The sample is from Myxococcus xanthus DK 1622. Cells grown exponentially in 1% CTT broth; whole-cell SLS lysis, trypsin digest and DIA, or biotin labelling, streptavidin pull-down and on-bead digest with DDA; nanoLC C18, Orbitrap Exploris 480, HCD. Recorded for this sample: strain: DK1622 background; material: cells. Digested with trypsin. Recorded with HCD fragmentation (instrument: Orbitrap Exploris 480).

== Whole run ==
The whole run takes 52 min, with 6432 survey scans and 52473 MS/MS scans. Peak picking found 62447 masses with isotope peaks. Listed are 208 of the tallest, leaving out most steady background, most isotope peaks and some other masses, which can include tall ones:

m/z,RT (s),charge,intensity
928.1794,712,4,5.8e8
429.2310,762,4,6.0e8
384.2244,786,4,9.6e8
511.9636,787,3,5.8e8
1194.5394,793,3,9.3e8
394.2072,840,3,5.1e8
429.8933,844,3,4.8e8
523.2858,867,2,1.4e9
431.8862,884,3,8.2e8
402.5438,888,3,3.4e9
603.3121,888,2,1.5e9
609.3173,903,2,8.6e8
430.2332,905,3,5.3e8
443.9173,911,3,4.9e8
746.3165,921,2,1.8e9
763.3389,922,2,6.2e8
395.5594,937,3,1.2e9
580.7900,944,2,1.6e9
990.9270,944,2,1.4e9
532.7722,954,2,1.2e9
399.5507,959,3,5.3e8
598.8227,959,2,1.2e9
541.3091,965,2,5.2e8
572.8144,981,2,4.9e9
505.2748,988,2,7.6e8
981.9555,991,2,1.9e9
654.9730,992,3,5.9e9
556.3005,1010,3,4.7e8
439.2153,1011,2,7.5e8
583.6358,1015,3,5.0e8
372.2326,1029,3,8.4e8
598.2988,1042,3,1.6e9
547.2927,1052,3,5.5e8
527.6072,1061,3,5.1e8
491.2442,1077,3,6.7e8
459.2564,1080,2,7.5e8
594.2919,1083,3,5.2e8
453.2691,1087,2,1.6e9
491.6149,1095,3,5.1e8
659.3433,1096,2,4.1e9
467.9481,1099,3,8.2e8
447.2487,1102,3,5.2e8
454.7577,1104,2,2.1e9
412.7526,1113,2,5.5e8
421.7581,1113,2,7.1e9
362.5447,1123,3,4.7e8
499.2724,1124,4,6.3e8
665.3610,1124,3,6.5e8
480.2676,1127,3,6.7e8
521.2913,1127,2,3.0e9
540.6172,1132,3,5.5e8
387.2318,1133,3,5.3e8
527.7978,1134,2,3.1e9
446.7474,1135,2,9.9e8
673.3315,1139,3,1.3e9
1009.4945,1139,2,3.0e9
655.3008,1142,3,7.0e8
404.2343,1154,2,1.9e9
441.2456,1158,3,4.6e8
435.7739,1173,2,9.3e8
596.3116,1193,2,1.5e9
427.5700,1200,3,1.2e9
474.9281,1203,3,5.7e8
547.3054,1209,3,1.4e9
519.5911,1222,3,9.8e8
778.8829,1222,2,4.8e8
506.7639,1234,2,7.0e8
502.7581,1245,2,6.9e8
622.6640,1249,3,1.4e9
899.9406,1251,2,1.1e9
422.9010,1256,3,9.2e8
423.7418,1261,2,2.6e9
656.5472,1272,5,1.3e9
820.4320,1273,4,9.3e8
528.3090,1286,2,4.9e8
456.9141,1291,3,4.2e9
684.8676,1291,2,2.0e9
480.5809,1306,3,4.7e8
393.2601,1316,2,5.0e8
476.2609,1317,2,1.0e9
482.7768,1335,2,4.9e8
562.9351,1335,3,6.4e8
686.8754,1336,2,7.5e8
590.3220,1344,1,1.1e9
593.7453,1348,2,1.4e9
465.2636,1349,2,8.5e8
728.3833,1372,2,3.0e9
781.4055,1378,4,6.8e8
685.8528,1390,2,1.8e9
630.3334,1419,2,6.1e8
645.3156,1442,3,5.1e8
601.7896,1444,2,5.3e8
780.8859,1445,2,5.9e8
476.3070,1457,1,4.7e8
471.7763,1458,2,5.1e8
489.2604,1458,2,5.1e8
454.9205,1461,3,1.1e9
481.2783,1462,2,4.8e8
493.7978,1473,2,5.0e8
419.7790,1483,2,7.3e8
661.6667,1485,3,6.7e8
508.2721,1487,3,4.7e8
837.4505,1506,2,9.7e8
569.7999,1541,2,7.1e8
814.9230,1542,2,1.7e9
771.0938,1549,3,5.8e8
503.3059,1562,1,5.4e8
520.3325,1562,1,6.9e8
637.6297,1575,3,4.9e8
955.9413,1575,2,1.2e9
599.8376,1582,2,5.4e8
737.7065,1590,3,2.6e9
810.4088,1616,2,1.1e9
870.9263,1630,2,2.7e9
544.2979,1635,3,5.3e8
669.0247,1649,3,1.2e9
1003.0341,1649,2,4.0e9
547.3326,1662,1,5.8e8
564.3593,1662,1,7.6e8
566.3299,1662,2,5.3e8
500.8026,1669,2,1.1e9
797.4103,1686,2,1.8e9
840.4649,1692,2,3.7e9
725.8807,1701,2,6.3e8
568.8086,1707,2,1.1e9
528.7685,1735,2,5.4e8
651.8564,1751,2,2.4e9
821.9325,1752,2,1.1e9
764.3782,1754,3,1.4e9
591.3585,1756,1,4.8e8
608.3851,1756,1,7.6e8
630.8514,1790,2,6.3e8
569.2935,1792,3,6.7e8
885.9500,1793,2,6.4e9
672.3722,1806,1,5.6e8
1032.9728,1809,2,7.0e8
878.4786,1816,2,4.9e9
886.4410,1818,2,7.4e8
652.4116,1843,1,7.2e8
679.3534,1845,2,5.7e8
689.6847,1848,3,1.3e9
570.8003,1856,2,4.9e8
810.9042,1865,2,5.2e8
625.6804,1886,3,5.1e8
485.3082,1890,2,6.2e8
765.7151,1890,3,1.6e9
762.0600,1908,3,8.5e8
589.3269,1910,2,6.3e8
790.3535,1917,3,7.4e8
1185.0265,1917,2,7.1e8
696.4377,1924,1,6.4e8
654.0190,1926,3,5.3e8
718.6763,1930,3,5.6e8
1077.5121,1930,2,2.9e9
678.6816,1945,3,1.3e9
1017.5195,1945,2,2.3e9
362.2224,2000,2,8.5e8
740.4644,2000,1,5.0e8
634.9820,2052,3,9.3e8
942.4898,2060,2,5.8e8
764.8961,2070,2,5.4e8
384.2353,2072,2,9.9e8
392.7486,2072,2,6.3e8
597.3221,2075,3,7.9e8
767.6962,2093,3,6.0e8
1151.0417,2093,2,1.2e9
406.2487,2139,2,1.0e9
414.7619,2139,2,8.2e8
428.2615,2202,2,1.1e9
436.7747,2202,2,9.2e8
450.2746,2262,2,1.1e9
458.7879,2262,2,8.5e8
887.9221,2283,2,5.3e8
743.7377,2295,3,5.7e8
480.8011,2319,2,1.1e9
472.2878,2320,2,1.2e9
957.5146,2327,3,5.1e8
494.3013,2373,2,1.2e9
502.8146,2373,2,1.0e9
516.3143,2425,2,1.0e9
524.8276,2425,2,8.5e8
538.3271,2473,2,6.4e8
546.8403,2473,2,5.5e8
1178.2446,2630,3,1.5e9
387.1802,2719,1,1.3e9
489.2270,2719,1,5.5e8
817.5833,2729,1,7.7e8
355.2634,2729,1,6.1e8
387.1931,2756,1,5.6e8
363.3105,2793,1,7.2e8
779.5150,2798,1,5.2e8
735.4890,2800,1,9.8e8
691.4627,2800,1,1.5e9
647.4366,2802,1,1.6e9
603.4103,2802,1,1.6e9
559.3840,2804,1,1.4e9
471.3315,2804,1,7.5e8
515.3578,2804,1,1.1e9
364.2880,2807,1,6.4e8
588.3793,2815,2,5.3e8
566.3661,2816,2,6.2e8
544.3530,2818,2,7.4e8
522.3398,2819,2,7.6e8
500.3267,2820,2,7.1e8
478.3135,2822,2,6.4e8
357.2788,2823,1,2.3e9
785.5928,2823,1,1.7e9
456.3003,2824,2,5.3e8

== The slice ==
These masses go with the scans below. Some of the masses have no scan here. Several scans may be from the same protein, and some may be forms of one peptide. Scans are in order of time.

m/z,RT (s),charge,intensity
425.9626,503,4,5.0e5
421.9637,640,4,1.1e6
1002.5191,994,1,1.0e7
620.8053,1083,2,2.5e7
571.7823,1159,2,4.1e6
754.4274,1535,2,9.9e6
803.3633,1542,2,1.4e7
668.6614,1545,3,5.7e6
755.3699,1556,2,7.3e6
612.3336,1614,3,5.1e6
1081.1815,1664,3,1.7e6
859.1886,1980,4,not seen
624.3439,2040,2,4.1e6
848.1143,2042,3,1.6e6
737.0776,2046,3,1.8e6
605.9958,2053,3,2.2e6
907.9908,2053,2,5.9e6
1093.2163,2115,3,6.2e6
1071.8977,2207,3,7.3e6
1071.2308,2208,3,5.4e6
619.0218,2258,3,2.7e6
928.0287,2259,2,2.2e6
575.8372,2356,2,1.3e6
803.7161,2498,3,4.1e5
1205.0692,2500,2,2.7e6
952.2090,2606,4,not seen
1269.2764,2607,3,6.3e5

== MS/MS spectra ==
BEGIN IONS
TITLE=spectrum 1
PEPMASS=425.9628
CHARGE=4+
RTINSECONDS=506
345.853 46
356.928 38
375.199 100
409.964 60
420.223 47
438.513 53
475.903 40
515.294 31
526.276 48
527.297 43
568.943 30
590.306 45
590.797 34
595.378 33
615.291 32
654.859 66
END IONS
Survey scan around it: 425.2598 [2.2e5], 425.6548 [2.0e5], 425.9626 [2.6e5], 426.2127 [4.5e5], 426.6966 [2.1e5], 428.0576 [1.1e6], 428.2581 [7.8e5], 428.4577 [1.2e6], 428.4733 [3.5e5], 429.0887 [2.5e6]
Annotation:
y3 +AER 375.199
b9++ 526.276
b11++ +AG 590.306
p-CH4SO++++ 409.964
Best hit: VLHHDLHAQAGM[+15.9949]AER
ID confidence: about even

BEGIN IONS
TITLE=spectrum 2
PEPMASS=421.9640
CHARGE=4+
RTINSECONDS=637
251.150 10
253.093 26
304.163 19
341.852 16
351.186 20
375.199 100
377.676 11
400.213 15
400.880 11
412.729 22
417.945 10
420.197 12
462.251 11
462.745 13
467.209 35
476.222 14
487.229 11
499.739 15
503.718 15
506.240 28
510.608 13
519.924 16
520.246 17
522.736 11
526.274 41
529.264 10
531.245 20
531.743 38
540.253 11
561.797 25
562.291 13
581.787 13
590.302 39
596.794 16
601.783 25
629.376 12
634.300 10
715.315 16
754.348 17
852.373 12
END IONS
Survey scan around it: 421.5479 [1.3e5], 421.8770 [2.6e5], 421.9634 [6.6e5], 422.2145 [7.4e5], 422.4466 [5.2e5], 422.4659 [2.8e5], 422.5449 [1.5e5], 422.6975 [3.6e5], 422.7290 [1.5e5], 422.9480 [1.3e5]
Annotation:
y2 +ER 304.163
y3 +A 375.199
y4 +M 506.240
y6 +AG 634.300
y14+++ 529.264
b8++ 462.251
b9++ +Q 526.274
b9+++ 351.186
b10++ +A 561.797
b11++ +G 590.302
b11-NH3++ 581.787
LH internal 251.150
HD internal 253.093
Best hit: VLHHDLHAQAGMAER
ID confidence: almost certain

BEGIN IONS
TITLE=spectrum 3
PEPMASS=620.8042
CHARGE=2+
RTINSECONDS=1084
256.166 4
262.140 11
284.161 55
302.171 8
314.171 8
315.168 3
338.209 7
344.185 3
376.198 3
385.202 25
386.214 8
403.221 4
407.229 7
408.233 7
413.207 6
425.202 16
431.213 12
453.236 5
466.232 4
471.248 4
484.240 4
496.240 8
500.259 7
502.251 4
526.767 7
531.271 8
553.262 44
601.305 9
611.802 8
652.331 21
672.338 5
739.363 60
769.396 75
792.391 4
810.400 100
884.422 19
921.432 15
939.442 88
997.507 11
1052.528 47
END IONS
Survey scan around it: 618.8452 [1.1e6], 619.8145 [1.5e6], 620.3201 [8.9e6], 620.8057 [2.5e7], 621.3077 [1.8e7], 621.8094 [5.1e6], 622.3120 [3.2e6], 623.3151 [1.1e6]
Annotation:
y2 +DK 262.140
y3 +Y 425.202
y4 +A 496.240
y5 +G 553.262
y6 +V 652.331
y7 +S 739.363
y8 +A 810.400
y9 +E 939.442
y10 +L 1052.528
y10++ 526.767
b3 +STL 302.171
b4 +E 431.213
b5 +A 502.251
y8-H2O 792.391
y9-H2O 921.432
b3-H2O 284.161
b4-H2O 413.207
b5-H2O 484.240
a4 403.221
p-H2O++ 611.802
LEA internal 314.171
ASVG internal 315.168
TLE internal 344.185
Best hit: STLEASVGAYDK
ID confidence: almost certain
Further peaks fit a co-eluting peptide: ELLDPATNPNR (2+), giving y3 386.214, b4 471.248, y4 500.259, y5 601.305, y6 672.338, y7 769.396, y8 884.422, y9 997.507

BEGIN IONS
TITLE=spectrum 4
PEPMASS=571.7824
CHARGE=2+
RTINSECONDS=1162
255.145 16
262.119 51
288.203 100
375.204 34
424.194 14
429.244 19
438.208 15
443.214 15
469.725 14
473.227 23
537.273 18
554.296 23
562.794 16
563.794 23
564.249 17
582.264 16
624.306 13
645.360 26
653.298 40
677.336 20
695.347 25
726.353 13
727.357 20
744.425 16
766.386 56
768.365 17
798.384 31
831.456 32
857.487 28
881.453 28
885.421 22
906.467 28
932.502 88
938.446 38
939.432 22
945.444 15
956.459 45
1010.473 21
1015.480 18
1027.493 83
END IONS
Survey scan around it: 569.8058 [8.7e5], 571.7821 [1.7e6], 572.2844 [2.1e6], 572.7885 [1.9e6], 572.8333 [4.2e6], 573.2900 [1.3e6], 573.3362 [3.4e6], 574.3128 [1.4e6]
Annotation:
y8 768.365
y9 +L 881.453
b2 +NF 262.119
b3 +L 375.204
b6 +SQH 727.357
b7 +A 798.384
b8 +S 885.421
b8++ 443.214
b9 +A 956.459
b10 +A 1027.493
b9-H2O 938.446
b9-NH3 939.432
b9-H2O++ 469.725
b10-NH3 1010.473
SQHA internal 424.194
Best hit: NFLSQHASAAP
ID confidence: almost certain

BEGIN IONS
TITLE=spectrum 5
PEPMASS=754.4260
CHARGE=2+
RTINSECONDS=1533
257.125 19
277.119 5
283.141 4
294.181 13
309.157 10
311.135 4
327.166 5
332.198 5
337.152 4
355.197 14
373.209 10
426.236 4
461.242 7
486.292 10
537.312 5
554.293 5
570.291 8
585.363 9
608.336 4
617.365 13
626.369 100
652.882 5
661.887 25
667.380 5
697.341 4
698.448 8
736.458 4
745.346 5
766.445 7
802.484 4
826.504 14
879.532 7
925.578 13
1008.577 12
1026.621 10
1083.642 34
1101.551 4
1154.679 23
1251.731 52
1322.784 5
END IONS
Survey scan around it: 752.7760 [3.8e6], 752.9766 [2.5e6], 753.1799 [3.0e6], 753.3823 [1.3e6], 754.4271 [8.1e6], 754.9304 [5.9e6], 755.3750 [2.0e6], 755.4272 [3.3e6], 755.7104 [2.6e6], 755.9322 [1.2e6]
Annotation:
y3 +EPK 373.209
y4 +I 486.292
y5 +V 585.363
y6 +L 698.448
y7 +Q 826.504
y8 +V 925.578
y9 +T 1026.621
y10 +G 1083.642
y11 +A 1154.679
y12 +P 1251.731
y12++ 626.369
y13++ +A 661.887
b3 +ANA 257.125
y3-H2O 355.197
y12-H2O++ 617.365
y13-H2O++ 652.882
b4-NH3 337.152
NAP internal 283.141
PAGT internal 327.166
PAGTV internal 426.236
PAGTVQ internal 554.293
Best hit: ANAPAGTVQLVIEPK
ID confidence: almost certain

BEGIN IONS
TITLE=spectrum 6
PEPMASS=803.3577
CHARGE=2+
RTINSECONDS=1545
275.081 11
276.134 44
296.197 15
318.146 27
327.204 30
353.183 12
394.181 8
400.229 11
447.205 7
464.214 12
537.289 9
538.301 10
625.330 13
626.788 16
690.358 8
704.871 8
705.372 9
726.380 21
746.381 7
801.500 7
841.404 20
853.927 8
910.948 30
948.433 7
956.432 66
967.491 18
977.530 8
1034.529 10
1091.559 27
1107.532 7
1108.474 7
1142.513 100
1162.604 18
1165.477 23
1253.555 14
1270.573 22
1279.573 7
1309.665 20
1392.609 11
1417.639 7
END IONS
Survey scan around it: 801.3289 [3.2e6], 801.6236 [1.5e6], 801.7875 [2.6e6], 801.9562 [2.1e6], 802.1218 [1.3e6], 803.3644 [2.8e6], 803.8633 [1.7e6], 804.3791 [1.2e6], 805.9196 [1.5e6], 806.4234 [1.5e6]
Annotation: none made
Best hit: none found

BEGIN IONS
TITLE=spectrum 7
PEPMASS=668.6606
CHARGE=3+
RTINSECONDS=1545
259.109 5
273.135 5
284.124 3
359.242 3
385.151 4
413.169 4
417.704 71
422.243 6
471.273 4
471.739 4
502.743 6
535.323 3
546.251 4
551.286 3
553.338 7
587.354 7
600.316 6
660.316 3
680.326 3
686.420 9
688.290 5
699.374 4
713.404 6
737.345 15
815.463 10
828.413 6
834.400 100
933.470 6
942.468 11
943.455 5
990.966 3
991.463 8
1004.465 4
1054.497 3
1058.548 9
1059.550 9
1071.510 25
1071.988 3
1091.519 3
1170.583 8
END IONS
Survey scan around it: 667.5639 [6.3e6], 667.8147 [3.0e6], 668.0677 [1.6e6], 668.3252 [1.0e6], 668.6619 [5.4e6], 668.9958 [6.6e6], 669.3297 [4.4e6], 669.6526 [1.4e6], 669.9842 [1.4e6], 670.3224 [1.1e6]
Annotation:
y4 422.243
y5 +E 551.286
y6 +E 680.326
y7 +G 737.345
y8 +P 834.400
y8++ 417.704
y9 +V 933.470
b4 471.273
b5 +E 600.316
b6 +I 713.404
b8 +ND 942.468
b8++ 471.739
b9 +E 1071.510
b10 +V 1170.583
PGE internal 284.124
PGEE internal 413.169
Best hit: GWKVEINDEVPGEEAGFK
ID confidence: almost certain

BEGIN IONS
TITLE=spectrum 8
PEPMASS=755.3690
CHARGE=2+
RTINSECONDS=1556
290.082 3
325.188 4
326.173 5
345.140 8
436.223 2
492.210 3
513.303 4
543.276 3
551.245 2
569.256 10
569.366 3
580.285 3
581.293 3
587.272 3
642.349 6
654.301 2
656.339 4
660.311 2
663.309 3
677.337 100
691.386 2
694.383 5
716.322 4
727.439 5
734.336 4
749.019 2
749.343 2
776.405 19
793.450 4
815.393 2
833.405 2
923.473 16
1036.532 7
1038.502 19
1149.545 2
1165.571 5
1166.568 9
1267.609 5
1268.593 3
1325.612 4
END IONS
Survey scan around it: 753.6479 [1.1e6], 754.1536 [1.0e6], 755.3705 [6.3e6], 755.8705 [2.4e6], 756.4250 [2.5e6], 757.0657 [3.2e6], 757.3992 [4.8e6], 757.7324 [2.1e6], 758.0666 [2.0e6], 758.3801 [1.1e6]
Annotation:
y5 580.285
y6 +P 677.337
y7 +V 776.405
y8 +F 923.473
y9 +D 1038.502
y10 +Q 1166.568
y11 +T 1267.609
b5 587.272
b6 +F 734.336
b7 +V 833.405
y6-NH3 660.311
b3-H2O 326.173
b5-H2O 569.256
b6-H2O 716.322
b7-H2O 815.393
TQD internal 345.140
TQDF internal 492.210
Best hit: ELTQDFVPSGNFR
ID confidence: almost certain

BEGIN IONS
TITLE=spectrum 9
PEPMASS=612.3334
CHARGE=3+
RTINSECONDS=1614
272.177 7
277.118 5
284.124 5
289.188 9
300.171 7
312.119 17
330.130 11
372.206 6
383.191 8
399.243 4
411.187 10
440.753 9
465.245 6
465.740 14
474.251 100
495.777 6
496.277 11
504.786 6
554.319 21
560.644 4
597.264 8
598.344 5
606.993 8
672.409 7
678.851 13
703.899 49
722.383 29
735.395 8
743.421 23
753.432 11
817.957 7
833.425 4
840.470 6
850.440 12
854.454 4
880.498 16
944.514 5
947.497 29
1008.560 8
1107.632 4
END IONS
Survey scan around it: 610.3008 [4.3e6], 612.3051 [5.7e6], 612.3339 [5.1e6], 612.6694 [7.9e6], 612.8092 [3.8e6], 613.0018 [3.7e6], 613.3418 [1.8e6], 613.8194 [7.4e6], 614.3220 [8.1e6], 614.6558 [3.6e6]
Annotation:
y3 +AAK 289.188
y7 672.409
y9 +HA 880.498
y9++ 440.753
y10 +Q 1008.560
y10++ 504.786
y11 +V 1107.632
y11++ 554.319
y13++ +WL 703.899
y14++ +V 753.432
y15++ +E 817.957
b3 +EAE 330.130
y10-NH3++ 496.277
b3-H2O 312.119
b4-H2O 411.187
b5-H2O 597.264
WL-CO internal 272.177
WL internal 300.171
VWL internal 399.243
Best hit: EAEVWLVQHAGQVVAAK
ID confidence: almost certain

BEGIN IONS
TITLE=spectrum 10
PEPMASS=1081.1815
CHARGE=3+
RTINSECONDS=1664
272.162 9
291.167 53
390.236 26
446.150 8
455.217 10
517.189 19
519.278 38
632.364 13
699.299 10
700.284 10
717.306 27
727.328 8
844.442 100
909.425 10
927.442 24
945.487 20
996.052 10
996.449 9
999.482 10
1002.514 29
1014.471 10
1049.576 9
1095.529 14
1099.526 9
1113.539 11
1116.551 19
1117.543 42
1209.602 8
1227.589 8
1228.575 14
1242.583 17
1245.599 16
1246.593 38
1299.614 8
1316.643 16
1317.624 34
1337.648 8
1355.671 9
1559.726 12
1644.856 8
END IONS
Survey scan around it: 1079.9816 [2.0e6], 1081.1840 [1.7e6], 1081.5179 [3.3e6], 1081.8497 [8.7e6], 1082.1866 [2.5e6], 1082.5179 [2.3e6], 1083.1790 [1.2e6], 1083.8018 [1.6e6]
Annotation:
y3 +SGK 291.167
y4 +V 390.236
y5 +E 519.278
y6 +I 632.364
y8 +PD 844.442
y9 +T 945.487
y10 +G 1002.514
y11 +N 1116.551
y12 +E 1245.599
y13 +A 1316.643
b3 +TVA 272.162
b7 717.306
b9 +PI 927.442
b10 +S 1014.471
b11 +V 1113.539
b12 +E 1242.583
b13 +L 1355.671
y11-NH3 1099.526
y12-H2O 1227.589
y12-NH3 1228.575
y13-NH3 1299.614
b7-H2O 699.299
b7-NH3 700.284
b9-H2O 909.425
b11-H2O 1095.529
b13-H2O 1337.648
TDND internal 446.150
PDIE internal 455.217
Best hit: TVATDNDPISVELAQENQAENGTPDIEVSGK
ID confidence: almost certain

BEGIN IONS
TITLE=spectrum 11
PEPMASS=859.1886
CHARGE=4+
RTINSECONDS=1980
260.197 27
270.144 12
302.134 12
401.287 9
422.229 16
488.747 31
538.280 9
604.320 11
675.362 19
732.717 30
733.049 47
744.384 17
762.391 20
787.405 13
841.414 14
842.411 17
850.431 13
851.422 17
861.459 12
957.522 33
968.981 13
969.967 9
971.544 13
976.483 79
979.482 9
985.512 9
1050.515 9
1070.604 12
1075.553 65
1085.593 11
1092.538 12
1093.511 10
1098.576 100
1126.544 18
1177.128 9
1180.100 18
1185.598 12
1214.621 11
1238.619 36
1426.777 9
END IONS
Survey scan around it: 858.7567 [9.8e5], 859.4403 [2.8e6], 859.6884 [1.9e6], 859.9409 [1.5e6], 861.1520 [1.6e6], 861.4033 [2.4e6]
Annotation:
y2 +LK 260.197
y8 957.522
y9 +I 1070.604
y12 +QID 1426.777
y17++ 985.512
y19++ +PE 1098.576
y19+++ 732.717
y20++ +Y 1180.100
b5 604.320
b6 +A 675.362
b7 +S 762.391
b8 +V 861.459
b9 +D 976.483
b9++ 488.747
b10 +V 1075.553
b10++ 538.280
b11 +Y 1238.619
b7-H2O 744.384
b8-H2O++ 422.229
SVD internal 302.134
y19+++ isotope 733.049
Best hit: RQTAFASVDVYPEVDDTIQIDIPEKDIDLK
ID confidence: highly likely

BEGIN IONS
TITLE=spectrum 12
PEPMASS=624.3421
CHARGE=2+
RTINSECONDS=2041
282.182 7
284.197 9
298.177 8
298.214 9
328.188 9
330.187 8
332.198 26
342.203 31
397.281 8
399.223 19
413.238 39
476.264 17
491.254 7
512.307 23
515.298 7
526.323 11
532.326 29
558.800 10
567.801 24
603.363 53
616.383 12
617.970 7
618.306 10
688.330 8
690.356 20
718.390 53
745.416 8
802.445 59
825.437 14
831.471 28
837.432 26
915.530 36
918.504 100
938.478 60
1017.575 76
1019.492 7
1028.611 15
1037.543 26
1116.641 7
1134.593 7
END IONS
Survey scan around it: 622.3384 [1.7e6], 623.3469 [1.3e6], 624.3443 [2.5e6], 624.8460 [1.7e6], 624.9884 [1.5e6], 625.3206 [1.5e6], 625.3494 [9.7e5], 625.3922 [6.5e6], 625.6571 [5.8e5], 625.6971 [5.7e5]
Annotation:
y4 532.326
y5 +A 603.363
y6 +D 718.390
y7 +L 831.471
y8 +S 918.504
y9 +V 1017.575
y10 +V 1116.641
b3 +MVV 330.187
y4-NH3 515.298
APL internal 282.182
Best hit: MVVSLDAPLFR
ID confidence: almost certain
Further peaks fit a co-eluting peptide: AFLLGESLGLAR (2+), giving b3 332.198, y6 616.383, y8 802.445, y9 915.530, y10 1028.611

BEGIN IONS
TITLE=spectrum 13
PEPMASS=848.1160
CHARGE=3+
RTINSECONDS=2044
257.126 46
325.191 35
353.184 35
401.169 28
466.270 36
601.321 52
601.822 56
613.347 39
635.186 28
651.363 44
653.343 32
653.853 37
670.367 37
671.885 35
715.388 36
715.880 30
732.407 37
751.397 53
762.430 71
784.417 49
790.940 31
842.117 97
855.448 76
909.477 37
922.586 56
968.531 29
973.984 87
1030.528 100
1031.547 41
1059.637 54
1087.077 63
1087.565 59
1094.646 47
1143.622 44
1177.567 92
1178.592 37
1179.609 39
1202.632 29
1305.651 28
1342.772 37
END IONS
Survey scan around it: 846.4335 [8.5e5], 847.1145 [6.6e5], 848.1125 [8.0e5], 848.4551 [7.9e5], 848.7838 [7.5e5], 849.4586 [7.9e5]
Annotation:
y6 613.347
y7 +G 670.367
y8 +N 784.417
y9 +A 855.448
y10 +L 968.531
b12++ 601.321
b14++ +VE 715.388
y7-NH3 653.343
b12++ isotope 601.822
Best hit: HLGVTPEPVAAEVEAALANGPGVQGR selected as M+3
ID confidence: about even

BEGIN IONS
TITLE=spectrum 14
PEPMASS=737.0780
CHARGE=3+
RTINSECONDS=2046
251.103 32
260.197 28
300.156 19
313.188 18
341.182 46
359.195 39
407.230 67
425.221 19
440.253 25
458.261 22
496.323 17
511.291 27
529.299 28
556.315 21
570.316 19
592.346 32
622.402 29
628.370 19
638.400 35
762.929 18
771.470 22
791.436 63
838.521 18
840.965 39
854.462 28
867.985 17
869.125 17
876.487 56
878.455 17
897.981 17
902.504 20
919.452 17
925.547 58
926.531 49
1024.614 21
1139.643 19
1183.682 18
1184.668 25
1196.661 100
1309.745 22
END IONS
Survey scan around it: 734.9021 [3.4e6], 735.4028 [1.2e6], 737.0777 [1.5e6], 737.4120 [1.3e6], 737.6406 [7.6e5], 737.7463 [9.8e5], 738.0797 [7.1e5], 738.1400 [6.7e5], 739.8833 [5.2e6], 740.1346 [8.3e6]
Annotation:
y2 +LK 260.197
y4 +HV 496.323
y6 +AA 638.400
y8 +TV 838.521
y9 +S 925.547
y10 +V 1024.614
y11 +D 1139.643
y12 +G 1196.661
y13 +I 1309.745
y16++ +GGT 762.929
y17++ +G 791.436
y18++ +V 840.965
y19++ +A 876.487
b4 359.195
b5 +V 458.261
b6 +A 529.299
b7 +V 628.370
y19-NH3++ 867.985
b4-H2O 341.182
b5-H2O 440.253
b6-H2O 511.291
Best hit: SGTLVAVGGGTIGDVSTVAAHVLK
ID confidence: almost certain

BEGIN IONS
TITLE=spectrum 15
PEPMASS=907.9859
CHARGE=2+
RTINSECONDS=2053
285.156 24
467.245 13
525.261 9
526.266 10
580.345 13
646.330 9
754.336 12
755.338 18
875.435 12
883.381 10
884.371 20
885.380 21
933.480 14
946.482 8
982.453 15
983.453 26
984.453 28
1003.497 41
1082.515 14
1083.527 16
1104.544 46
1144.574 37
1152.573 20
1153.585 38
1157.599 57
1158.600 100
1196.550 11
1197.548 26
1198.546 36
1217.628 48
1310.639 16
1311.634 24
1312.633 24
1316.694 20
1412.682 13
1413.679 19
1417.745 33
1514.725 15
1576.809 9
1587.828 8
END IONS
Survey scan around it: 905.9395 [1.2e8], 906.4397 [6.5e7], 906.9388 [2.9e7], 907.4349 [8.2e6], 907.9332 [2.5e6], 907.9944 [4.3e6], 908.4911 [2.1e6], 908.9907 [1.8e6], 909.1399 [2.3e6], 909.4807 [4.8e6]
Annotation:
y5 646.330
y7 +TQ 875.435
y8 +A 946.482
y9 +G 1003.497
y10 +T 1104.544
y11 +L 1217.628
y12 +V 1316.694
y13 +T 1417.745
b3 +NLG 285.156
b6-H2O 580.345
Best hit: NLGLTVLTGATQGEWVR
ID confidence: highly likely

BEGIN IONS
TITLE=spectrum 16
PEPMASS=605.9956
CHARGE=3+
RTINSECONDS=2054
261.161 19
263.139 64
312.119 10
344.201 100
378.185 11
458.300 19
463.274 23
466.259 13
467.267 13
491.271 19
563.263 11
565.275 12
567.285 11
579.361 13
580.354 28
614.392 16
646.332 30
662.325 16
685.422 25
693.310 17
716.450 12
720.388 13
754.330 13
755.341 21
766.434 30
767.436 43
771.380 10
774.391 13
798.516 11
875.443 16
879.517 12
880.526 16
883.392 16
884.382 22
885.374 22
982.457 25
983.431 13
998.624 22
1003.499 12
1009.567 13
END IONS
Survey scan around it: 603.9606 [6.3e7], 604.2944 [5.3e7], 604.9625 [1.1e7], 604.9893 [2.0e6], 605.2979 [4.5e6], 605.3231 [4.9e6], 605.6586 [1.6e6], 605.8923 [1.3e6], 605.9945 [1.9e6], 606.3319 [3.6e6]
Annotation:
y5 646.332
y6 +Q 774.391
y7 +T 875.443
y9 +GA 1003.499
b6-H2O 580.354
Best hit: NLGLTVLTGATQGEWVR selected as M+1
ID confidence: more likely than not

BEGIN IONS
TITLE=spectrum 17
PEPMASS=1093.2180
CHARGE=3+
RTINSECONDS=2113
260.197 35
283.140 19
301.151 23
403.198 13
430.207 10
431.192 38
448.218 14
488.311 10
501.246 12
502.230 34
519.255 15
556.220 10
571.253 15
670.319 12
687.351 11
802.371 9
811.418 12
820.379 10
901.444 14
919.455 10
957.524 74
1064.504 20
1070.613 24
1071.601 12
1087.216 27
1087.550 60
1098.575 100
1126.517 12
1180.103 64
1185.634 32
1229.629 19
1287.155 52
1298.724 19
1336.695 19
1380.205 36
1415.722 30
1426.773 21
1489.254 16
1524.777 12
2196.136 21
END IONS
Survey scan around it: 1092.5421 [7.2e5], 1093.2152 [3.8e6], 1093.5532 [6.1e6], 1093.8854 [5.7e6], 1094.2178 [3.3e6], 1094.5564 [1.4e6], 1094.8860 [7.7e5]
Against scan 11, this peptide measures about 156.09 Da lighter. Recurring here: that scan's y2, y8, y9, y12, y19++ and y20++. Shifted by that mass: that scan's b5 to 448.218 (b4 here), b9 to 820.379 (b8 here), b10 to 919.455 (b9 here).
Annotation:
y2 +LK 260.197
y4 +ID 488.311
y8 957.524
y9 +I 1070.613
y10 +D 1185.634
y11 +I 1298.724
y12 +Q 1426.773
y19 2196.136
y19++ 1098.575
y20++ +Y 1180.103
y21++ +V 1229.629
y22++ +D 1287.155
y23++ +V 1336.695
y24++ +S 1380.205
y25++ +A 1415.722
y26++ +F 1489.254
y27++ +A 1524.777
b3 +QTA 301.151
b4 +F 448.218
b5 +A 519.255
b8 +SVD 820.379
b9 +V 919.455
b3-H2O 283.140
b4-H2O 430.207
b4-NH3 431.192
b5-H2O 501.246
b5-NH3 502.230
b7-H2O 687.351
b8-H2O 802.371
b9-H2O 901.444
b10-H2O 1064.504
p-H2O+++ 1087.216
p-NH3+++ 1087.550
Best hit: QTAFASVDVYPEVDDTIQIDIPEKDIDLK
ID confidence: almost certain

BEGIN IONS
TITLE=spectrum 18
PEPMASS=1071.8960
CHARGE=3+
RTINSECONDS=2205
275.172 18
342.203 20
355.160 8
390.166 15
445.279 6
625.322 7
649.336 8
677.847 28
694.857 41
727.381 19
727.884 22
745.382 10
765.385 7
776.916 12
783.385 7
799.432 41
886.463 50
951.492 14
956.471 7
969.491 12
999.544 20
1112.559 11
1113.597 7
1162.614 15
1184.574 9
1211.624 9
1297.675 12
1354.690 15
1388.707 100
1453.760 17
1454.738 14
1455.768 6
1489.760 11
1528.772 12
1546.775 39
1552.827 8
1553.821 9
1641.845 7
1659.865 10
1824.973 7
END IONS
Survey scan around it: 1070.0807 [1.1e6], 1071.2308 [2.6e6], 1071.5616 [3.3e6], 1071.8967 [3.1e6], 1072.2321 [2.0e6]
Annotation:
y3 +GAK 275.172
y5 +AV 445.279
y8 +PEQ 799.432
y9 +S 886.463
y10 +L 999.544
y11 +Y 1162.614
y13 +PE 1388.707
y13++ 694.857
y14 +T 1489.760
y14++ 745.382
y15 +G 1546.775
y16 +L 1659.865
b3 +LVE 342.203
b6 +PDA 625.322
y15-H2O 1528.772
y15-NH3++ 765.385
y16-H2O 1641.845
PEQ internal 355.160
PEY internal 390.166
Best hit: LVEPDASSSVSQVGVVLGTPEYLSPEQAVGAK
ID confidence: highly likely

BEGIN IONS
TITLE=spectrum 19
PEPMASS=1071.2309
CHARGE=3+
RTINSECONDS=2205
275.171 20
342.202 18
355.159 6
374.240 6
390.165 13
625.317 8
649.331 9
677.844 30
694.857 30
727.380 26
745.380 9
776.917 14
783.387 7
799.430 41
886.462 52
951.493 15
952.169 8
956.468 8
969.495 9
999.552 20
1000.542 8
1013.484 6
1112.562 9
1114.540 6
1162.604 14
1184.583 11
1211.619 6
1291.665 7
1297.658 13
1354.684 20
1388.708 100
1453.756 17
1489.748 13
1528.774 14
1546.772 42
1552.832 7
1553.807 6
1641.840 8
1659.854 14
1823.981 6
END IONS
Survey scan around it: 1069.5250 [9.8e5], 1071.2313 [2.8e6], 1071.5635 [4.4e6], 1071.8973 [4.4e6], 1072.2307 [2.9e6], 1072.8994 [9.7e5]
Annotation:
y3 +GAK 275.171
y4 +V 374.240
y8 799.430
y9 +S 886.462
y10 +L 999.552
y11 +Y 1162.604
y12 +E 1291.665
y13 +P 1388.708
y13++ 694.857
y14 +T 1489.748
y14++ 745.380
y15 +G 1546.772
y16 +L 1659.854
b3 +LVE 342.202
b6 +PDA 625.317
b8 +AS 783.387
b10 +SV 969.495
b12 +SQ 1184.583
b13 +I 1297.658
b14 +G 1354.684
b15 +V 1453.756
b16 +V 1552.832
b19 +LGT 1823.981
y15-H2O 1528.774
y16-H2O 1641.840
PEQ internal 355.159
PEY internal 390.165
Best hit: LVEPDAASSVSQIGVVLGTPEYLSPEQAVGAK
ID confidence: almost certain

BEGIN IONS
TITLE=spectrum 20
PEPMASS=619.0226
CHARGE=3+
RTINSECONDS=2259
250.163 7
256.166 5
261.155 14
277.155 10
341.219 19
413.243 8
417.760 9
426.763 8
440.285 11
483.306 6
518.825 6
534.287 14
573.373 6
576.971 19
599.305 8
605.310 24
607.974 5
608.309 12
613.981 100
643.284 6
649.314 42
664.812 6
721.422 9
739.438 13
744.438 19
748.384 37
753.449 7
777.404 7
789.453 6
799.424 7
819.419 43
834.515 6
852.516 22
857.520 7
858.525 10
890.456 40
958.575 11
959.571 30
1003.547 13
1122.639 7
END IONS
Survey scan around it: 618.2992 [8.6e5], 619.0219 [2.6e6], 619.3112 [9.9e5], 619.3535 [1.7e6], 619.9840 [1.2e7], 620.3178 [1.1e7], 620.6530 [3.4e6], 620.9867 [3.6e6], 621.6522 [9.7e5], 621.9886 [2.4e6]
Annotation:
y3 +GGK 261.155
y6 +SSV 534.287
y7 +D 649.314
y8 +V 748.384
y9 +A 819.419
y10 +A 890.456
y11 +L 1003.547
b3 +LVQ 341.219
b4 +V 440.285
b7 +PTT 739.438
b8 +L 852.516
b7-H2O 721.422
b8-H2O 834.515
LAA internal 256.166
Best hit: LVQVPTTLLAAVDSSVGGK
ID confidence: almost certain

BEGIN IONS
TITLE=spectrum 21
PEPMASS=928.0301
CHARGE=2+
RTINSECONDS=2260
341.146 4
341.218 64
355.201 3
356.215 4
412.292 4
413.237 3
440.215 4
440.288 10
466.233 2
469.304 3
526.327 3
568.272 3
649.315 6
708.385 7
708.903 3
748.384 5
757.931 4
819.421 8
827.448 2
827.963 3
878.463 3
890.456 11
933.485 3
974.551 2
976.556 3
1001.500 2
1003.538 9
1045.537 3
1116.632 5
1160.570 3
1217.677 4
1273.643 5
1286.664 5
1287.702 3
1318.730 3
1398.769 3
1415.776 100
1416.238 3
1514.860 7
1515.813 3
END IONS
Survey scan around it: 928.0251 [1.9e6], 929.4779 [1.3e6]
The same neutral mass as scan 20, in a different charge state and at about the same time. Shared peaks include scan 20's b3, b4, y7, y8, y9, y10 and y11.
Annotation:
y7 649.315
y8 +V 748.384
y9 +A 819.421
y10 +A 890.456
y11 +L 1003.538
y12 +L 1116.632
y13 +T 1217.677
y14 +T 1318.730
y15 +P 1415.776
y15++ 708.385
y16 +V 1514.860
y16++ 757.931
b3 +LVQ 341.218
b4 +V 440.288
y15-NH3 1398.769
a4 412.292
PTTL internal 413.237
PTTLL internal 526.327
Best hit: LVQVPTTLLAAVDSSVGGK
ID confidence: almost certain

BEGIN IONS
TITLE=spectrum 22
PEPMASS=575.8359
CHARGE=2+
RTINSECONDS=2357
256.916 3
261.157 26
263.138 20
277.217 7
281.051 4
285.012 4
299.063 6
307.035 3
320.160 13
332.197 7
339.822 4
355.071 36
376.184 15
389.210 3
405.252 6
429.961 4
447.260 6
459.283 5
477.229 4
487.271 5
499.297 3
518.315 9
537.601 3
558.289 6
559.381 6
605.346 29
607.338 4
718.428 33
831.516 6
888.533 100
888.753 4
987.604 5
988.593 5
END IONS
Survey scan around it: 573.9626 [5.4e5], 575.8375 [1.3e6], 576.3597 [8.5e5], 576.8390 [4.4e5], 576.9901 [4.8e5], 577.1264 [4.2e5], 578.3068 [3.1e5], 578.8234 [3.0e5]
Annotation:
y4 518.315
y5 +S 605.346
y6 +L 718.428
y7 +L 831.516
y8 +G 888.533
y9 +V 987.604
b2 +YV 263.138
b3 +G 320.160
Best hit: YVGLLSLVMR
ID confidence: almost certain

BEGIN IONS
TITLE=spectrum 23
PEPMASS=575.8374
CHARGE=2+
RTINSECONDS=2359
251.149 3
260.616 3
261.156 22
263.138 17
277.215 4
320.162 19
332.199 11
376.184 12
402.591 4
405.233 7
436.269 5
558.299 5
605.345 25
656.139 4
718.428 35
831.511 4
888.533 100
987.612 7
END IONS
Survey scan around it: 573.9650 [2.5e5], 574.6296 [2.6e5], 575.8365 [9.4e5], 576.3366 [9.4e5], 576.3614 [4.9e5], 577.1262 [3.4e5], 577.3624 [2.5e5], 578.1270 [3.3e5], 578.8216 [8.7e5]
Same precursor as scan 22 and at about the same time. The peaks in common include scan 22's b2, b3, y5, y6, y7, y8 and y9.
Annotation:
y3 +VMR 405.233
y5 +SL 605.345
y6 +L 718.428
y7 +L 831.511
y8 +G 888.533
y9 +V 987.612
b2 +YV 263.138
b3 +G 320.162
Best hit: YVGLLSLVMR
ID confidence: almost certain

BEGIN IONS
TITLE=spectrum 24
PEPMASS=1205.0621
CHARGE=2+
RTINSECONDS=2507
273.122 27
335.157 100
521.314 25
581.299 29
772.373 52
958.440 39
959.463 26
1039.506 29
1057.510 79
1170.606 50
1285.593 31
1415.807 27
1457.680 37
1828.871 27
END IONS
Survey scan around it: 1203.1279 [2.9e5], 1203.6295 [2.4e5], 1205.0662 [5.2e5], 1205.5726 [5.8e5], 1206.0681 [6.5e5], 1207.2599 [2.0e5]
Annotation:
y3 +TSQ 335.157
y5 +FV 581.299
b8 772.373
b10 +DA 958.440
b11 +V 1057.510
b12 +L 1170.606
b15 +DGD 1457.680
b18 +LEE 1828.871
b11-H2O 1039.506
TGN internal 273.122
Best hit: TGIETGNVDAVLDGDLEEFVTSQ
ID confidence: highly likely

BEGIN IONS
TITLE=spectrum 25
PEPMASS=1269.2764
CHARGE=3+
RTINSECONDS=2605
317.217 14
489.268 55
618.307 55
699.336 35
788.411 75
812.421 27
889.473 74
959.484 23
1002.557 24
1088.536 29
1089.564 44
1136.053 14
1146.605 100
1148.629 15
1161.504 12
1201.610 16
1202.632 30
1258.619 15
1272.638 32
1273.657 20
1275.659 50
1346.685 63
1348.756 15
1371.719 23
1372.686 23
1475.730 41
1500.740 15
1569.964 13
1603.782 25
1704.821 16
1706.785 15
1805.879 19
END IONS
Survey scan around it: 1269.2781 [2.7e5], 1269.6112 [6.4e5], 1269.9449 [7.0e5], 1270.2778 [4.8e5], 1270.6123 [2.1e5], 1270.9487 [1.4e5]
Annotation:
y3 +VAK 317.217
y5 +GD 489.268
y6 +E 618.307
y8 +GL 788.411
y9 +T 889.473
y10 +L 1002.557
y11 +S 1089.564
y12 +G 1146.605
y13 +E 1275.659
y14 +A 1346.685
y15 +E 1475.730
y16 +Q 1603.782
y17 +T 1704.821
y18 +T 1805.879
b7 699.336
b8 +L 812.421
b9 +F 959.484
b10 +E 1088.536
b11 +L 1201.610
b12 +A 1272.638
b13 +V 1371.719
b14 +E 1500.740
y13-NH3 1258.619
Best hit: GLDDAQVLFELAVEANDEATTQEAEGSLTGLEGDVAK
ID confidence: almost certain

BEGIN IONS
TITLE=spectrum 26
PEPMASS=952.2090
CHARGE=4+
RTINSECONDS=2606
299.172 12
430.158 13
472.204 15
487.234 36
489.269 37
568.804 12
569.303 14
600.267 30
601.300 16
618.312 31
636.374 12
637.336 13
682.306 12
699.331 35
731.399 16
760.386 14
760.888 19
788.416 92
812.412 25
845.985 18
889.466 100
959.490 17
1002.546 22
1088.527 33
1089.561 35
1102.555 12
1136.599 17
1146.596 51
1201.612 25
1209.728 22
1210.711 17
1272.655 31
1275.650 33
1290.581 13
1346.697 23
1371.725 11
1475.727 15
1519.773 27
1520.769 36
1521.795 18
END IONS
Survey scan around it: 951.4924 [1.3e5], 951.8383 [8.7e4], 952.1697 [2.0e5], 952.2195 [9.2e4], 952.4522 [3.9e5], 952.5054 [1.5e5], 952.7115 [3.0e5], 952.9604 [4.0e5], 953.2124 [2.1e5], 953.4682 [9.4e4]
The same neutral mass as scan 25, in a different charge state and at about the same time. Recurring here: that scan's y8, y9, y10, y11, y12, y13, y14 and y15.
Annotation:
y5 489.269
y6 +E 618.312
y7 +L 731.399
y8 +G 788.416
y9 +T 889.466
y10 +L 1002.546
y11 +S 1089.561
y12 +G 1146.596
y13 +E 1275.650
y14 +A 1346.697
y15 +E 1475.727
b5 472.204
b6 +Q 600.267
b7 +V 699.331
b8 +L 812.412
b9 +F 959.490
b10 +E 1088.527
b11 +L 1201.612
b12 +A 1272.655
b13 +V 1371.725
b7-NH3 682.306
AQV internal 299.172
DDAQ internal 430.158
Best hit: GLDDAQVLFELAVEANDEATTQEAEGSLTGLEGDVAK
ID confidence: almost certain

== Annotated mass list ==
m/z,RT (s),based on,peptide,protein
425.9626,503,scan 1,VLHHDLHAQAGM[+15.9949]AER (uncertain),"pkn2, if the peptide is right"
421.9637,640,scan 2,VLHHDLHAQAGMAER,pkn2
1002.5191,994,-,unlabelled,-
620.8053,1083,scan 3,STLEASVGAYDK,prfB
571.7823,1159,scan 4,NFLSQHASAAP,pkn2
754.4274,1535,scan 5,ANAPAGTVQLVIEPK,prmA
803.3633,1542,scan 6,unlabelled,-
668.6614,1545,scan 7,GWKVEINDEVPGEEAGFK,prfB
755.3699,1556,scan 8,ELTQDFVPSGNFR,non-specific serine/threonine protein kinase (Q1D9Y8)
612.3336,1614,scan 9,EAEVWLVQHAGQVVAAK,non-specific serine/threonine protein kinase (Q1D9Y8)
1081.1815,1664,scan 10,TVATDNDPISVELAQENQAENGTPDIEVSGK,prmA
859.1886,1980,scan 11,RQTAFASVDVYPEVDDTIQIDIPEKDIDLK,prfB
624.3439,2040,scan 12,MVVSLDAPLFR,3-dehydroquinate synthase (Q1D6K8)
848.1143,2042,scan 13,HLGVTPEPVAAEVEAALANGPGVQGR selected as M+3 (uncertain),"3-dehydroquinate synthase (Q1D6K8), if the peptide is right"
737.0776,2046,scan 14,SGTLVAVGGGTIGDVSTVAAHVLK,3-dehydroquinate synthase (Q1D6K8)
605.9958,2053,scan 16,NLGLTVLTGATQGEWVR selected as M+1 (uncertain),"prmA, if the peptide is right"
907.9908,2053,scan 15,NLGLTVLTGATQGEWVR,prmA
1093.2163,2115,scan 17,QTAFASVDVYPEVDDTIQIDIPEKDIDLK,prfB
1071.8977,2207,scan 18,LVEPDASSSVSQVGVVLGTPEYLSPEQAVGAK,a variant or close relative of pkn2
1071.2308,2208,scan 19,LVEPDAASSVSQIGVVLGTPEYLSPEQAVGAK,pkn2
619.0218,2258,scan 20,LVQVPTTLLAAVDSSVGGK,3-dehydroquinate synthase (Q1D6K8)
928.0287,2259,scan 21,LVQVPTTLLAAVDSSVGGK,3-dehydroquinate synthase (Q1D6K8)
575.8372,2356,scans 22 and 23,YVGLLSLVMR,pkn2
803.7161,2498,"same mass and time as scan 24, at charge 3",TGIETGNVDAVLDGDLEEFVTSQ,prfB
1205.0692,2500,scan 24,TGIETGNVDAVLDGDLEEFVTSQ,prfB
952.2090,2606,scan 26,GLDDAQVLFELAVEANDEATTQEAEGSLTGLEGDVAK,prfB
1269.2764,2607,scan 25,GLDDAQVLFELAVEANDEATTQEAEGSLTGLEGDVAK,prfB

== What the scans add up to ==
- Scans 2, 4, 18, 19, 22 and 23: 5 peptides of Serine/threonine-protein kinase pkn2 (pkn2, P54736) or of its close relatives. Scan 1 may belong here too.
- Scans 3, 7, 11, 17, 24, 25 and 26: 6 peptides of Peptide chain release factor 2 (prfB, Q1D377). These scans cover residues 59-70, 74-110, 158-175, 211-240 and 337-359 of its 373 residues.
- Scans 5, 10 and 15: 3 peptides of Ribosomal protein L11 methyltransferase (prmA, Q1DD74). These scans cover residues 116-130, 182-212 and 267-283 of its 288 residues. Scan 16 may belong here too.
- Scans 8 and 9: 2 peptides of non-specific serine/threonine protein kinase (MXAN_2315, Q1D9Y8). These scans cover residues 26-42 and 237-249 of its 607 residues.
- Scans 12, 14, 20 and 21: 3 peptides of 3-dehydroquinate synthase (MXAN_3521, Q1D6K8). These scans cover residues 55-78, 83-101 and 151-161 of its 326 residues. Scan 13 may belong here too.